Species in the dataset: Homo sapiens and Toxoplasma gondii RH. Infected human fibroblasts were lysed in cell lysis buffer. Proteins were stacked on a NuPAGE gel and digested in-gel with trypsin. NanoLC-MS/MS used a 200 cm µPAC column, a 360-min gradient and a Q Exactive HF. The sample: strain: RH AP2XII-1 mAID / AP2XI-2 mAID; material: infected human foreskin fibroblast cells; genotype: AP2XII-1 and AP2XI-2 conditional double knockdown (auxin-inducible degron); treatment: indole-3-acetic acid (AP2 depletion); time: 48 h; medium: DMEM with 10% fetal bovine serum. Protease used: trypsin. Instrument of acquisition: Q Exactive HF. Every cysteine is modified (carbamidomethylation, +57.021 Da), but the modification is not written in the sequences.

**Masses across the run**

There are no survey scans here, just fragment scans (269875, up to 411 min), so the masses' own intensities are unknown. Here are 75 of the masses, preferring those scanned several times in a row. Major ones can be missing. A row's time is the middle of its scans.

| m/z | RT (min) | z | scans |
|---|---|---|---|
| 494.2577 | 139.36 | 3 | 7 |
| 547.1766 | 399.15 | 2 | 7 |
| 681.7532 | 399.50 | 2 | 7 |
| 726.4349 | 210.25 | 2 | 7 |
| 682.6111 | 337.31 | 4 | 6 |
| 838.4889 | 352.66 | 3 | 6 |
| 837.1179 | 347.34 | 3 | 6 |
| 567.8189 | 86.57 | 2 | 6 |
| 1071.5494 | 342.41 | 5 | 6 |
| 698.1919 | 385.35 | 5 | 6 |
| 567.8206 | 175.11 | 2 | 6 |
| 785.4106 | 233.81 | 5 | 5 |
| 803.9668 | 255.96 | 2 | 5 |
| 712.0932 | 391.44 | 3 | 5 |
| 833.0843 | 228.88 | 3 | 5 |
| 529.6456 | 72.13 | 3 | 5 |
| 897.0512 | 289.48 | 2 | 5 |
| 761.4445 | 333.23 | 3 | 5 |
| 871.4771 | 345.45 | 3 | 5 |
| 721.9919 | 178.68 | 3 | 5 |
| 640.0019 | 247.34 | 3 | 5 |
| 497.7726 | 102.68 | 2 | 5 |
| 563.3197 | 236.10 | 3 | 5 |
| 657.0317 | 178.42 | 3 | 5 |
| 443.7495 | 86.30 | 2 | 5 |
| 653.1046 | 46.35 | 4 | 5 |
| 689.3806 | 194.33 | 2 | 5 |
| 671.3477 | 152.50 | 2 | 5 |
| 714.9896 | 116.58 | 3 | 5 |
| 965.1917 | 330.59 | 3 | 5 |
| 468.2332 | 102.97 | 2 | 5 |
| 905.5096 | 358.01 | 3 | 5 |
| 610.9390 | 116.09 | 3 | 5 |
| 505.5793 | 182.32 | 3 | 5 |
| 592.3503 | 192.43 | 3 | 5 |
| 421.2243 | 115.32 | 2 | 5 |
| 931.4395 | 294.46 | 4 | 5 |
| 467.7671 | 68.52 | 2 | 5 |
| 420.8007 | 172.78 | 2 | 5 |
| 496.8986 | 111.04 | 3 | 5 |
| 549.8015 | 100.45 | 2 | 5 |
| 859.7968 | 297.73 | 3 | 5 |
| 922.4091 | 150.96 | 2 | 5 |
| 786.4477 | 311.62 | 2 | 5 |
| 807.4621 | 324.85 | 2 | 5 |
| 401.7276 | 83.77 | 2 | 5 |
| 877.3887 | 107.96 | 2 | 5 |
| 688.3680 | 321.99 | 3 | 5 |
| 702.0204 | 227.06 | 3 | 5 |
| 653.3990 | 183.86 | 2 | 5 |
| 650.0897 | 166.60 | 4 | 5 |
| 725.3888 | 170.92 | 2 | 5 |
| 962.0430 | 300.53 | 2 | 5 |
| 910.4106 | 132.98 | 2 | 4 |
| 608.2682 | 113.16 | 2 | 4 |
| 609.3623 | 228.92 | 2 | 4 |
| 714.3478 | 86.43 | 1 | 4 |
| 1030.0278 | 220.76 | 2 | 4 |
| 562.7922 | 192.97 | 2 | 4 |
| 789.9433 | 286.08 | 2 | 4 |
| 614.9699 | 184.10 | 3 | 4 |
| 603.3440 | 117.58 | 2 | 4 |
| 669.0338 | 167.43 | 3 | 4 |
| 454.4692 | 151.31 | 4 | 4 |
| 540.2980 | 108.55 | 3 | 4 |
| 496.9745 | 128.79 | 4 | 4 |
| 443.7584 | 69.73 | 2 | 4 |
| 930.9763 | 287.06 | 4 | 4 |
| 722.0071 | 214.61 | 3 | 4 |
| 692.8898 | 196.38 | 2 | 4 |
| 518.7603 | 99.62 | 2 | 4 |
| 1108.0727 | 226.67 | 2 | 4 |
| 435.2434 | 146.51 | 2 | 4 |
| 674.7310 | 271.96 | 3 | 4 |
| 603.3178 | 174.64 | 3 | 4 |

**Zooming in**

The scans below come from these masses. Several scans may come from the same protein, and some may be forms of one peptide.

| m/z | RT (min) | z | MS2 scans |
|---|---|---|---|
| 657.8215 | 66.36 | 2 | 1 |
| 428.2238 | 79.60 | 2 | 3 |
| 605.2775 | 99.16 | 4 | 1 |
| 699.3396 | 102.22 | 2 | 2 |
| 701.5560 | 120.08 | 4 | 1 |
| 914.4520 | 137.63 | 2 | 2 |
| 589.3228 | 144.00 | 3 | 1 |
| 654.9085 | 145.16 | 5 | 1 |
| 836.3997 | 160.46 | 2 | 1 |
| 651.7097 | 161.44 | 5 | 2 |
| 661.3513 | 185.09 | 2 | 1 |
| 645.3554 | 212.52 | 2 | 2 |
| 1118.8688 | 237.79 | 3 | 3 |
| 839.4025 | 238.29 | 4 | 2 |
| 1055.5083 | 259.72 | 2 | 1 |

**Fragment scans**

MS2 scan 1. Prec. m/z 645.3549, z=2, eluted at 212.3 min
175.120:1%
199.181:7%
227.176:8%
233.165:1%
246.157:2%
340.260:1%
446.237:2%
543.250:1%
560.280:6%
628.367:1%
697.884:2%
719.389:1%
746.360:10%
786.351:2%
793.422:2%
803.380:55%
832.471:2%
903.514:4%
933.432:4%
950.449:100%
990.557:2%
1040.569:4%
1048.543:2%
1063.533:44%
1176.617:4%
First choice: LLIFGWNAEAR
Chance of being right: 0.99
Other candidates: none in contention
Ions assigned: 175.120: y1, 199.181: a2, 227.176: b2, 246.157: y2, 340.260: b3, 446.237: y4, 543.250: y5-NH3, 560.280: y5, 746.360: y6, 786.351: y7-NH3, 803.380: y7, 933.432: y8-NH3, 950.449: y8, 1063.533: y9, 1176.617: y10

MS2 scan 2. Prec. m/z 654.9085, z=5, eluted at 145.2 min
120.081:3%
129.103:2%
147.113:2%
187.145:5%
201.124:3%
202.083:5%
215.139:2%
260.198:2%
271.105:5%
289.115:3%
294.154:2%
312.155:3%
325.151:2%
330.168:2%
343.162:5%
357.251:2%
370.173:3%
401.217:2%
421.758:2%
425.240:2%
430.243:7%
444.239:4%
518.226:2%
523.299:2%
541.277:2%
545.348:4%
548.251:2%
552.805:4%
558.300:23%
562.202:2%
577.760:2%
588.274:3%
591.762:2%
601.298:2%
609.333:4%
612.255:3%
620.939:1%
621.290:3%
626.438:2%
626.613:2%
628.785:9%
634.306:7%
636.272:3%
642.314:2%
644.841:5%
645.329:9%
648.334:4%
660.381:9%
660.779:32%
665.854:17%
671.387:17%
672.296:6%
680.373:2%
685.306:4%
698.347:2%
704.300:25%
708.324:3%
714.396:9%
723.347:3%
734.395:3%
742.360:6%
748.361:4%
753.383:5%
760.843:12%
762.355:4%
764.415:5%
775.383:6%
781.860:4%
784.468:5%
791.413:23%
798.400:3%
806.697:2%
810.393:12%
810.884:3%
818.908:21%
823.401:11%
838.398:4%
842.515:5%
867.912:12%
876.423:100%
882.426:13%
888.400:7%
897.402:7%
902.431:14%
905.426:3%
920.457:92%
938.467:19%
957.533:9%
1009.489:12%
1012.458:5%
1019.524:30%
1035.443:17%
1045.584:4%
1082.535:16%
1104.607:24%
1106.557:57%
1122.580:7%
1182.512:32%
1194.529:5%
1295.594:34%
First choice: M(+15.99)PGYFIKDDEEHFSNNPEFDTDRIPIK
Chance of being right: 0.90
Other candidates: none in contention
Ions assigned: 120.081: Imm-F, 129.103: y1-H2O, 147.113: y1, 260.198: y2, 357.251: y3, 421.758: y7(2+), 444.239: y11(3+), 548.251: b5-CH4SO, 552.805: y9(2+), 612.255: b5, 626.438: y5, 665.854: y11(2+), 806.697: y20(3+), 823.401: y14(2+), 842.515: y7, 957.533: y8, 1009.489: y25(3+), 1104.607: y9, 1194.529: b10-H2O

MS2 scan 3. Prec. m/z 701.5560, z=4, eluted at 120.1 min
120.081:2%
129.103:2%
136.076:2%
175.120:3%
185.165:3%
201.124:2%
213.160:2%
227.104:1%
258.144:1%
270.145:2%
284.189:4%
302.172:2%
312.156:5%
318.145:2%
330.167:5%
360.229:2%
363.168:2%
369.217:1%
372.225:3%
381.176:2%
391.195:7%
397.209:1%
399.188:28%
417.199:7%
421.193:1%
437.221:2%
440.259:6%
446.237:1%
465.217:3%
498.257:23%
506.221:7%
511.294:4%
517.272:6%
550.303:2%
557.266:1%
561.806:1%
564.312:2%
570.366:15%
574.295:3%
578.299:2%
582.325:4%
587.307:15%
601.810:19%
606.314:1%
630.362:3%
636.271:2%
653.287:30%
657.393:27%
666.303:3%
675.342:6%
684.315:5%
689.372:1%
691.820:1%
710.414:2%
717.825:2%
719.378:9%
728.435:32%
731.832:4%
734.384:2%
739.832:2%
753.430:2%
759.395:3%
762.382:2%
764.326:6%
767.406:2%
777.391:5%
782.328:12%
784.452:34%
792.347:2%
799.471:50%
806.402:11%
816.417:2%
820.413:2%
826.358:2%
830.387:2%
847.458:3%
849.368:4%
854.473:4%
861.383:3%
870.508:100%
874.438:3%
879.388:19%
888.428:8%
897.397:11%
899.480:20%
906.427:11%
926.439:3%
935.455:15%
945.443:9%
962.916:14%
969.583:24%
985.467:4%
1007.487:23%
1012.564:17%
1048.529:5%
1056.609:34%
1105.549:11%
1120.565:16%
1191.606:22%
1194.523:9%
First choice: MPGYFIKDDEEHFSNNPEFDTDR
Chance of being right: 0.90
Other candidates: none in contention
Ions assigned: 120.081: Imm-F, 136.076: Imm-Y, 175.120: y1, 318.145: y5-H2O(2+), 391.195: y3, 506.221: y4, 636.271: y5-NH3, 653.287: y5, 731.832: b12(2+), 739.832: y12(2+), 764.326: y6-H2O, 782.328: y6, 820.413: b7-NH3, 861.383: y7-H2O, 879.388: y7, 962.916: b16(2+), 1194.523: y10
Likely also present: VLALTETCLVER (2+), giving 213.160: b2, 777.391: y6, 1007.487: y8, 1120.565: y9, 1191.606: y10

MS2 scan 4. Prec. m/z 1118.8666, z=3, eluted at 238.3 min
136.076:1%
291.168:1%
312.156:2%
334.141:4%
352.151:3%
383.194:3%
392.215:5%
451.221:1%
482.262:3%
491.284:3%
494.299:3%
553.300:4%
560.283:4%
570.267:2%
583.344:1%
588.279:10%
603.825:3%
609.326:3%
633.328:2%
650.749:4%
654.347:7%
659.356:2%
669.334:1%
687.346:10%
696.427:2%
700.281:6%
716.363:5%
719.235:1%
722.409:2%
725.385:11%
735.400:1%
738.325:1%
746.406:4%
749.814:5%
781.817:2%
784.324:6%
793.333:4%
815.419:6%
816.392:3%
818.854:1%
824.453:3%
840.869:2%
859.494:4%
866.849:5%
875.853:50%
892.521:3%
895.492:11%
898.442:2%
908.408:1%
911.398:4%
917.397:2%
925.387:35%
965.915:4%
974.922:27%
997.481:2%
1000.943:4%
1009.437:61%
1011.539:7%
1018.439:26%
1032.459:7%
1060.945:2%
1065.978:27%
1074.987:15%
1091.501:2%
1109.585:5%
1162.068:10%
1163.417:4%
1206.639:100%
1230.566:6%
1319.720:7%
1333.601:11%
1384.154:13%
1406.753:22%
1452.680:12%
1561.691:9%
First choice: TSYVHVETDGRDDCDVVSLPVDAVAYVTGSK
Chance of being right: 0.99
Other candidates: none in contention
Ions assigned: 136.076: Imm-Y, 291.168: y3, 312.156: PVD internal, 334.141: b3-H2O, 352.151: b3, 383.194: PVDA internal, 392.215: y4, 451.221: b4, 482.262: PVDAV internal, 491.284: y5, 553.300: PVDAVA internal, 560.283: a5, 570.267: b5-H2O, 588.279: b5, 603.825: y12(2+), 654.347: y6, 659.356: a6, 669.334: b6-H2O, 687.346: b6, 725.385: y7, 738.325: b13(2+), 816.392: b7, 824.453: y8, 866.849: b15-H2O(2+), 875.853: b15(2+), 895.492: y9, 925.387: b16(2+), 965.915: b17-H2O(2+), 974.922: b17(2+), 1009.437: b18-H2O(2+), 1018.439: b18(2+), 1032.459: b9, 1065.978: b19-H2O(2+), 1074.987: b19(2+), 1109.585: y11, 1162.068: y22(2+), 1206.639: y12, 1230.566: b22(2+), 1319.720: y13, 1384.154: y26(2+), 1406.753: y14, 1452.680: y27(2+)

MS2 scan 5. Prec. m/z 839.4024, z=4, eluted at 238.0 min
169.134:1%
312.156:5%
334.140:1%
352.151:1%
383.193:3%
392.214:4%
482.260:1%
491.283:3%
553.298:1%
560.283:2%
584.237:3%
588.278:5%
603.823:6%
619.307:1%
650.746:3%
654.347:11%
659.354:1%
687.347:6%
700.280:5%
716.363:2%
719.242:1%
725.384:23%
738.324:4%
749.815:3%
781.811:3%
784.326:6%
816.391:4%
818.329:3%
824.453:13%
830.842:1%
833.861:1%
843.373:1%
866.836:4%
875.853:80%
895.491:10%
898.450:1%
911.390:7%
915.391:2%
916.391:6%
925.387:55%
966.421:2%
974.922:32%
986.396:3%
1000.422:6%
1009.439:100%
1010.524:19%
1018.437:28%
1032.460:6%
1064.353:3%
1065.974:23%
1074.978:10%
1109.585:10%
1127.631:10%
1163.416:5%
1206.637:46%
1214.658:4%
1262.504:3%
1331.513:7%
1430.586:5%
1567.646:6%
The same neutral mass as scan 4, at another charge and at about the same time. Recurring here: that scan's y5, y6, y7, y8, y9, y11, y12 and y12(2+).
First choice: TSYVHVETDGRDDCDVVSLPVDAVAYVTGSK
Chance of being right: 0.99
Other candidates: none in contention
Ions assigned: 312.156: PVD internal, 334.140: b3-H2O, 352.151: b3, 383.193: PVDA internal, 392.214: y4, 482.260: PVDAV internal, 491.283: y5, 553.298: PVDAVA internal, 560.283: a5, 584.237: b15(3+), 588.278: b5, 603.823: y12(2+), 654.347: y6, 659.354: a6, 687.347: b6, 725.384: y7, 738.324: b13(2+), 816.391: b7, 824.453: y8, 875.853: b15(2+), 895.491: y9, 925.387: b16(2+), 974.922: b17(2+), 1009.439: b18-H2O(2+), 1010.524: y10, 1018.437: b18(2+), 1032.460: b9, 1065.974: b19-H2O(2+), 1074.978: b19(2+), 1109.585: y11, 1206.637: y12

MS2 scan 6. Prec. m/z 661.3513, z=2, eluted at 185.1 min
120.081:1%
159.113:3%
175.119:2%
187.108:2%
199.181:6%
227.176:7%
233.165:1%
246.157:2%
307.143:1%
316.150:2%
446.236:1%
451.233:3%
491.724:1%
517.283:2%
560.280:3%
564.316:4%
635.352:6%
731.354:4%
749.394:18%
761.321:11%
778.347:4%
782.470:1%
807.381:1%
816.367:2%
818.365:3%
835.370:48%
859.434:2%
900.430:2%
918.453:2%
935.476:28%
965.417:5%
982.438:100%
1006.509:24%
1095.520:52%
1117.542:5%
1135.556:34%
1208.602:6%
Relative to scan 1, this peptide measures about 31.99 Da heavier. The peaks in common include scan 1's b2, y1, y2, y4 and y5. Shifted by that mass: that scan's y6 to 778.347, y7 to 835.370, y8 to 982.438, y9 to 1095.520, y10 to 1208.602.
First choice: LLIFGW(+31.99)NAEAR
Chance of being right: 0.90
Other candidates: none in contention
Ions assigned: 120.081: Imm-F, 175.119: y1, 199.181: a2, 227.176: b2, 246.157: y2, 446.236: y4, 491.724: y8(2+), 560.280: y5, 761.321: y6-NH3, 778.347: y6, 835.370: y7, 859.434: b7-NH3, 965.417: y8-NH3, 982.438: y8, 1095.520: y9, 1208.602: y10

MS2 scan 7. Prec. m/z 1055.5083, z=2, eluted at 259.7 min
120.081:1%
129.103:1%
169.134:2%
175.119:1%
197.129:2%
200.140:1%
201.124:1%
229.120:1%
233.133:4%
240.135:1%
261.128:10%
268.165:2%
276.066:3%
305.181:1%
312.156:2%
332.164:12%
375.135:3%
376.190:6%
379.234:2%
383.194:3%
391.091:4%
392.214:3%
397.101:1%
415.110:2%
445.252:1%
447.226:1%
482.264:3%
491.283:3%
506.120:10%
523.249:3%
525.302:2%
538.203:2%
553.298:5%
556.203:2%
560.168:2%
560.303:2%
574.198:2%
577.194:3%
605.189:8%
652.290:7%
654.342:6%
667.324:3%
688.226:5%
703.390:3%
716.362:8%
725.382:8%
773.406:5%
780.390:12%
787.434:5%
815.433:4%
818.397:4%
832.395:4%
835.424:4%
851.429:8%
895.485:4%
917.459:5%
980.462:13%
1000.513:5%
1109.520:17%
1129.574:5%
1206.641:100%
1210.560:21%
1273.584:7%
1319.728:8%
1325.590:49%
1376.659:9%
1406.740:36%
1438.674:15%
Against scan 4, this peptide measures about 1244.58 Da lighter. Recurring here: that scan's y4, y5, y6, y7, y9, y12, y13 and y14.
First choice: DDCDVVSLPVDAVAYVTGSK
Chance of being right: 0.99
Other candidates: none in contention
Ions assigned: 129.103: y1-H2O, 169.134: PV-CO internal, 197.129: PV internal, 201.124: SL internal, 276.066: DC internal, 312.156: PVD internal, 375.135: CDV internal, 383.194: PVDA internal, 391.091: b3, 392.214: y4, 482.264: PVDAV internal, 491.283: y5, 506.120: b4, 553.298: PVDAVA internal, 577.194: a5, 605.189: b5, 654.342: y6, 725.382: y7, 895.485: y9, 1206.641: y12, 1319.728: y13, 1406.740: y14, 1438.674: b14-H2O

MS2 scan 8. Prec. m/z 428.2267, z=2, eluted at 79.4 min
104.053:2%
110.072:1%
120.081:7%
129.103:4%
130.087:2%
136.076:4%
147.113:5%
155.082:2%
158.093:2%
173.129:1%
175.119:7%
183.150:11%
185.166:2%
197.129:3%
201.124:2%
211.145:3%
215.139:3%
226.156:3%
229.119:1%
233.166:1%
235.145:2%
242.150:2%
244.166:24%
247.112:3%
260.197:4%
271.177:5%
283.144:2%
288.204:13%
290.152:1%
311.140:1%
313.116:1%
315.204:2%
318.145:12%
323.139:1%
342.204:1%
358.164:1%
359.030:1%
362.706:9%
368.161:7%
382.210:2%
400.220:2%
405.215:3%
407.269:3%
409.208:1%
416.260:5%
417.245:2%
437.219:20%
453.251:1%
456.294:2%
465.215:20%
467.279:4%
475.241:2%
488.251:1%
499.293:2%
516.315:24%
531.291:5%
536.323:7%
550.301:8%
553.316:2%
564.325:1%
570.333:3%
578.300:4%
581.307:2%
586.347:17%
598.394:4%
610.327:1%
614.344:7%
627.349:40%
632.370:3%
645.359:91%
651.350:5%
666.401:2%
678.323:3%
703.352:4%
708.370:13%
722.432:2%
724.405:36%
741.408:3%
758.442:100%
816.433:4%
First choice: MPGYFIK
Chance of being right: 0.99
Other candidates: none in contention
Ions assigned: 104.053: Imm-M, 120.081: Imm-F, 129.103: y1-H2O, 130.087: y1-NH3, 136.076: Imm-Y, 147.113: y1, 260.197: y2, 362.706: y6(2+), 407.269: y3, 570.333: y4, 610.327: y5-NH3, 627.349: y5, 724.405: y6

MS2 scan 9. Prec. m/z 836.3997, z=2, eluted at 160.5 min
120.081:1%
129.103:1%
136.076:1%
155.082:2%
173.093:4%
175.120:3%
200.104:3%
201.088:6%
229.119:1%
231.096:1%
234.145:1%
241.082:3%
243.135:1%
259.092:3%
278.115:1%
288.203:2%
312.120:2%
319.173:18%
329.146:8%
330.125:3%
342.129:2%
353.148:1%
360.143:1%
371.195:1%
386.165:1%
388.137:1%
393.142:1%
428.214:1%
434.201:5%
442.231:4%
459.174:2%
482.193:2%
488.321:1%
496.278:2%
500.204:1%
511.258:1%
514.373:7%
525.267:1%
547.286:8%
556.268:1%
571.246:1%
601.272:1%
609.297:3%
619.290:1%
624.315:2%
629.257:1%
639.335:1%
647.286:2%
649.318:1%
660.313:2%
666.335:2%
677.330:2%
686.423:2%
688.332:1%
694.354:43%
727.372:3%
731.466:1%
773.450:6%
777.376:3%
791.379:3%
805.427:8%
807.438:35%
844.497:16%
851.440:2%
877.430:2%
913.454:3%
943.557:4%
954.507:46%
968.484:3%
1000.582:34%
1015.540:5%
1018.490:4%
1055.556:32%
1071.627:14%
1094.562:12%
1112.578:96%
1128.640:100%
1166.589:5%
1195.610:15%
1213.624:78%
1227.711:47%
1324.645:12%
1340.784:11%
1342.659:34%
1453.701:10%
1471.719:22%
First choice: AEEETGTFIFLDGSR
Chance of being right: 0.99
Other candidates: none in contention
Ions assigned: 120.081: Imm-F, 173.093: a2, 175.120: y1, 201.088: b2, 229.119: LD internal, 231.096: ET internal, 241.082: EE-H2O internal, 259.092: EE internal, 312.120: b3-H2O, 319.173: y3, 342.129: EET-H2O internal, 360.143: EET internal, 388.137: EEE internal, 434.201: y4, 459.174: b4, 547.286: y5, 677.330: y6-NH3, 694.354: y6, 807.438: y7, 954.507: y8, 1055.556: y9, 1094.562: y10-H2O, 1112.578: y10, 1195.610: y11-H2O, 1213.624: y11, 1342.659: y12, 1453.701: y13-H2O, 1471.719: y13

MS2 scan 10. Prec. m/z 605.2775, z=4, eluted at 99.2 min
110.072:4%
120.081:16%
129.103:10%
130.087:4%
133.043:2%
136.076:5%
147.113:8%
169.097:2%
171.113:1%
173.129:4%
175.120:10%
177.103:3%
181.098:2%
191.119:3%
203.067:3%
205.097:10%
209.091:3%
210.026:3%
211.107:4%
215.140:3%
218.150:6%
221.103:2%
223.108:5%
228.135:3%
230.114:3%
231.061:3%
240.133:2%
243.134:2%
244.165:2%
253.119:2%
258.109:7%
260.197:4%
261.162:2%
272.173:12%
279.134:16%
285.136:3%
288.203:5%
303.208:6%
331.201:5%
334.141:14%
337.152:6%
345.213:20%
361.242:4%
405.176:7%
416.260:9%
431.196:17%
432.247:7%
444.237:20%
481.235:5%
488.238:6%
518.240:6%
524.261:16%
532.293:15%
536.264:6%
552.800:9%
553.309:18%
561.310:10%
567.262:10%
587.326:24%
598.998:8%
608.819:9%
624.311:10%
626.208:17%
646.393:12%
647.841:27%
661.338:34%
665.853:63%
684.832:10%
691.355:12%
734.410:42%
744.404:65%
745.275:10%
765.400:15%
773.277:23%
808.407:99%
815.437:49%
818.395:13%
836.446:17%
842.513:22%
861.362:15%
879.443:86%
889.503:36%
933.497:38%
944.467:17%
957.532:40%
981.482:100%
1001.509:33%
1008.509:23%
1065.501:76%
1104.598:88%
Against scan 2, the neutral mass is about 852.43 Da lighter. The peaks in common include that scan's y1, y2, y7, y8, y9, y9(2+), y11(2+) and y11(3+).
First choice: DDEEHFSNNPEFDTDRIPIK
Chance of being right: 0.90
Other candidates: none in contention
Ions assigned: 110.072: Imm-H, 120.081: Imm-F, 129.103: y1-H2O, 130.087: y1-NH3, 147.113: y1, 203.067: a2, 231.061: b2, 260.197: y2, 444.237: y11(3+), 552.800: y9(2+), 608.819: y10-NH3(2+), 626.208: b5, 665.853: y11(2+), 745.275: a6, 773.277: b6, 842.513: y7, 957.532: y8, 1104.598: y9

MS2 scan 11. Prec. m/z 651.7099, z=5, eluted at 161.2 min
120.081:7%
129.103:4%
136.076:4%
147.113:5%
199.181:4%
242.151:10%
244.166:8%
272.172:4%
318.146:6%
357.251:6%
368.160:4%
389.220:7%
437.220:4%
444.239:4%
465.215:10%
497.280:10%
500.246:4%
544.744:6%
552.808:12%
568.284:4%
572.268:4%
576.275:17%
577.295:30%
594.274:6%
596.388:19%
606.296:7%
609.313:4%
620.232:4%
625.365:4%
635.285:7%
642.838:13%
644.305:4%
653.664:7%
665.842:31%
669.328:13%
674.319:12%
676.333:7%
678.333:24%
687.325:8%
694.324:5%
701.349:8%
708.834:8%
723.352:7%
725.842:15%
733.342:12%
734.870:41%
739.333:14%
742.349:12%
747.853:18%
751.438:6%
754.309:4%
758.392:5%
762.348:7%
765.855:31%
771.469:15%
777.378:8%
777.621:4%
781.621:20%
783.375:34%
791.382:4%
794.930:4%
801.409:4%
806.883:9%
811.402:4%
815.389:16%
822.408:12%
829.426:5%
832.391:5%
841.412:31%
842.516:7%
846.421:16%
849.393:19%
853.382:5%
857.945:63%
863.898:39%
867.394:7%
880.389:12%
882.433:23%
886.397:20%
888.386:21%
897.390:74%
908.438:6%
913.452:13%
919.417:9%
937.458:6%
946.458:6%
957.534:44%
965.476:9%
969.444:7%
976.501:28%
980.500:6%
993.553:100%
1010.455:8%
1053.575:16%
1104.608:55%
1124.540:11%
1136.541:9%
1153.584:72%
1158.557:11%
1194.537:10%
Against scan 2, this peptide measures about 15.99 Da lighter. The peaks in common include scan 2's y1, y3, y7, y8, y9, y9(2+) and y11(3+).
First choice: MPGYFIKDDEEHFSNNPEFDTDRIPIK
Chance of being right: 0.90
Other candidates: none in contention
Ions assigned: 120.081: Imm-F, 129.103: y1-H2O, 136.076: Imm-Y, 147.113: y1, 357.251: y3, 444.239: y11(3+), 552.808: y9(2+), 842.516: y7, 849.393: y21(3+), 957.534: y8, 965.476: y16(2+), 1104.608: y9

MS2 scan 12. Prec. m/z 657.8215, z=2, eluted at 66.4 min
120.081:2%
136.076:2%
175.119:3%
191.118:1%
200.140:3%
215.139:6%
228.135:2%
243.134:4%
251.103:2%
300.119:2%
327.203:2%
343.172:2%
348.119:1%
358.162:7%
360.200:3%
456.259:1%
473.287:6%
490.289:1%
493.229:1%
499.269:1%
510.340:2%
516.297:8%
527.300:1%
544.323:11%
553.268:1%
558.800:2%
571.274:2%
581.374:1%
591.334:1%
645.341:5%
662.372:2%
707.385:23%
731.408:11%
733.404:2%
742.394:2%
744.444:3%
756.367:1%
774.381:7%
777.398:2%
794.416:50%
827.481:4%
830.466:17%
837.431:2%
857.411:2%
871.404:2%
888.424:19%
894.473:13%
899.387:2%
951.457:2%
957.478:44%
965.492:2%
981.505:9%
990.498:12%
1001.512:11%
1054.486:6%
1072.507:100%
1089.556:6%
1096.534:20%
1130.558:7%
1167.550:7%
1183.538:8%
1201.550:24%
First choice: LEDYSYALGQR
Chance of being right: 0.99
Other candidates: none in contention
Ions assigned: 136.076: Imm-Y, 175.119: y1, 215.139: a2, 243.134: b2, 251.103: YS internal, 343.172: y3-NH3, 358.162: b3, 360.200: y3, 456.259: y4-NH3, 473.287: y4, 527.300: y5-NH3, 544.323: y5, 707.385: y6, 777.398: y7-NH3, 794.416: y7, 957.478: y8, 1072.507: y9, 1183.538: y10-H2O, 1201.550: y10

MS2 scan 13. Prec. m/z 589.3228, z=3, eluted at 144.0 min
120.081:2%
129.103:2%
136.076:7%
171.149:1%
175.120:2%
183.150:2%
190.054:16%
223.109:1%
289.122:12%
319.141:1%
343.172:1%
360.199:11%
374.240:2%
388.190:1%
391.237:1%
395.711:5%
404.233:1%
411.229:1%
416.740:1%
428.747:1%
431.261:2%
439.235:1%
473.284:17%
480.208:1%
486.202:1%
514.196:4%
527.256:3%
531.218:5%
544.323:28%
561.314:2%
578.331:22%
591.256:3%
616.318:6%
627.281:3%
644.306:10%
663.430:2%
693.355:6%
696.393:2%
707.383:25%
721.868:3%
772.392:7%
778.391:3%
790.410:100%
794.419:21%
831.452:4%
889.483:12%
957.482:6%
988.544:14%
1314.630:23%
Relative to scan 12, the neutral mass is about 451.32 Da heavier. Recurring here: scan 12's y1, y3, y4, y5, y6, y7 and y8.
First choice: IPIKLEDYSYALGQR
Chance of being right: 0.99
Other candidates: none in contention
Ions assigned: 136.076: Imm-Y, 175.120: y1, 183.150: a2, 343.172: y3-NH3, 360.199: y3, 473.284: y4, 544.323: y5, 696.393: PIKLED internal, 707.383: y6, 721.868: y12(2+), 794.419: y7, 957.482: y8, 1314.630: y11

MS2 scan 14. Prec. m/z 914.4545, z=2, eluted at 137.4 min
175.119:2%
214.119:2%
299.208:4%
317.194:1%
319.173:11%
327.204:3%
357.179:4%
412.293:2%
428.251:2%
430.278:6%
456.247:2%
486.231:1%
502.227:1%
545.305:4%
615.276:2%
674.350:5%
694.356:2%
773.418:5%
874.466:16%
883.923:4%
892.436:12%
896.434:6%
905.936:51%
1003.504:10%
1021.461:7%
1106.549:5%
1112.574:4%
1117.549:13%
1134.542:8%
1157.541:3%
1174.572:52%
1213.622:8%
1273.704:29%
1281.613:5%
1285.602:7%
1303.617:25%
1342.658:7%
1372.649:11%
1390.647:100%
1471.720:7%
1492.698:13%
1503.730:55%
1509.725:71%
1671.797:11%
Compared with scan 9, this peptide measures about 156.11 Da heavier. Shared peaks include scan 9's y1, y3, y6, y10, y11, y12 and y13. Moved by the same mass: that scan's b4 to 615.276 (b5 here).
First choice: RAEEETGTFIFLDGSR
Chance of being right: 0.99
Other candidates: none in contention
Ions assigned: 175.119: y1, 319.173: y3, 486.231: b4, 502.227: b9-H2O(2+), 615.276: b5, 694.356: y6, 905.936: p-NH3(2+), 1021.461: b9, 1106.549: a10, 1112.574: y10, 1134.542: b10, 1213.622: y11, 1281.613: b11, 1342.658: y12, 1471.720: y13, 1492.698: b13-NH3, 1509.725: b13, 1671.797: y15

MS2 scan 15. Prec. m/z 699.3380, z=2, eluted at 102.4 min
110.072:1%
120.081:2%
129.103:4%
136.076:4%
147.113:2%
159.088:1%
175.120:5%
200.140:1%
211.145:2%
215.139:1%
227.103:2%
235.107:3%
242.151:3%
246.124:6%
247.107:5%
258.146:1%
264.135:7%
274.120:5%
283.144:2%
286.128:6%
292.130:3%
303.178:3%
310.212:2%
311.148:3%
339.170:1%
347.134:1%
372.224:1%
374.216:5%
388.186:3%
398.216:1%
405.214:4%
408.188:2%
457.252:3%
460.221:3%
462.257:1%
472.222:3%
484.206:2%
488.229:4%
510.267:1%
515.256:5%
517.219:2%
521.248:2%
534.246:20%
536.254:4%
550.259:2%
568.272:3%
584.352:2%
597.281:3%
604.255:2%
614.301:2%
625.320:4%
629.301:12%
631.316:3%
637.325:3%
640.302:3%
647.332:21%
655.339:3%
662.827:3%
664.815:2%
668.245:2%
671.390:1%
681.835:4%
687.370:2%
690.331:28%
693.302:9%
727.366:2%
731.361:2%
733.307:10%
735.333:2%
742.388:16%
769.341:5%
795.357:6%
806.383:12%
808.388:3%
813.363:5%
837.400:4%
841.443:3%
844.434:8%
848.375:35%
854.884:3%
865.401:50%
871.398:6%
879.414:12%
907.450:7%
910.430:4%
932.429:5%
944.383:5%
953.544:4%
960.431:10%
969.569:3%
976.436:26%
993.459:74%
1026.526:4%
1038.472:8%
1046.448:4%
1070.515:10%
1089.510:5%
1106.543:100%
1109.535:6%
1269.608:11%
First choice: QYLQW(+31.99)LCAQR
Chance of being right: 0.90
Other candidates: none in contention
Ions assigned: 136.076: Imm-Y, 175.120: y1, 242.151: LQ internal, 264.135: a2, 274.120: b2-H2O, 292.130: b2, 303.178: y2, 347.134: QW(+31.99) internal, 374.216: y3, 388.186: b3-NH3, 405.214: b3, 460.221: LQW(+31.99) internal, 517.219: y4-NH3, 534.246: y4, 647.332: y5, 690.331: p-H2O(2+), 848.375: y6-NH3, 865.401: y6, 976.436: y7-NH3, 993.459: y7, 1089.510: y8-NH3, 1106.543: y8, 1269.608: y9

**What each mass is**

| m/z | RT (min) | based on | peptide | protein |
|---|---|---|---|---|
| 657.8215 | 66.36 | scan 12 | LEDYSYALGQR | KH domain-containing protein (A0A0F7V9W8) |
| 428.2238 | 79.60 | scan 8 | MPGYFIK | KH domain-containing protein (A0A0F7V9W8) |
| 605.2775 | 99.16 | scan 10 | DDEEHFSNNPEFDTDRIPIK | KH domain-containing protein (A0A0F7V9W8) |
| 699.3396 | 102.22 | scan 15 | QYLQW(+31.99)LCAQR | KH domain-containing protein (A0A0F7V9W8) |
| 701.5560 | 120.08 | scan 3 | MPGYFIKDDEEHFSNNPEFDTDR | KH domain-containing protein (A0A0F7V9W8) |
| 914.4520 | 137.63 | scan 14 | RAEEETGTFIFLDGSR | KH domain-containing protein (A0A0F7V9W8) |
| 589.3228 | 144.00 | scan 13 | IPIKLEDYSYALGQR | KH domain-containing protein (A0A0F7V9W8) |
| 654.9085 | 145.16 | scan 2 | M(+15.99)PGYFIKDDEEHFSNNPEFDTDRIPIK | KH domain-containing protein (A0A0F7V9W8) |
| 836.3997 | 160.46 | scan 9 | AEEETGTFIFLDGSR | KH domain-containing protein (A0A0F7V9W8) |
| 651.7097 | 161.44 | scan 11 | MPGYFIKDDEEHFSNNPEFDTDRIPIK | KH domain-containing protein (A0A0F7V9W8) |
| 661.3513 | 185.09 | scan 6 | LLIFGW(+31.99)NAEAR | KH domain-containing protein (A0A0F7V9W8) |
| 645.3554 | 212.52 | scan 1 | LLIFGWNAEAR | KH domain-containing protein (A0A0F7V9W8) |
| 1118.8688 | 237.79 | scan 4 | TSYVHVETDGRDDCDVVSLPVDAVAYVTGSK | KH domain-containing protein (A0A0F7V9W8) |
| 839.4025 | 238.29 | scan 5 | TSYVHVETDGRDDCDVVSLPVDAVAYVTGSK | KH domain-containing protein (A0A0F7V9W8) |
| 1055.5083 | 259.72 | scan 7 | DDCDVVSLPVDAVAYVTGSK | KH domain-containing protein (A0A0F7V9W8) |

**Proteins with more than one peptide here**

- Scans 1, 2, 3, 4, 5, 6, 7, 8, 9, 10, 11, 12, 13, 14 and 15: 12 peptides of KH domain-containing protein (BN1205_061360, A0A0F7V9W8, Toxoplasma gondii). These scans cover residues 266-303, 339-379, 385-400 and 407-417 of its 625 residues.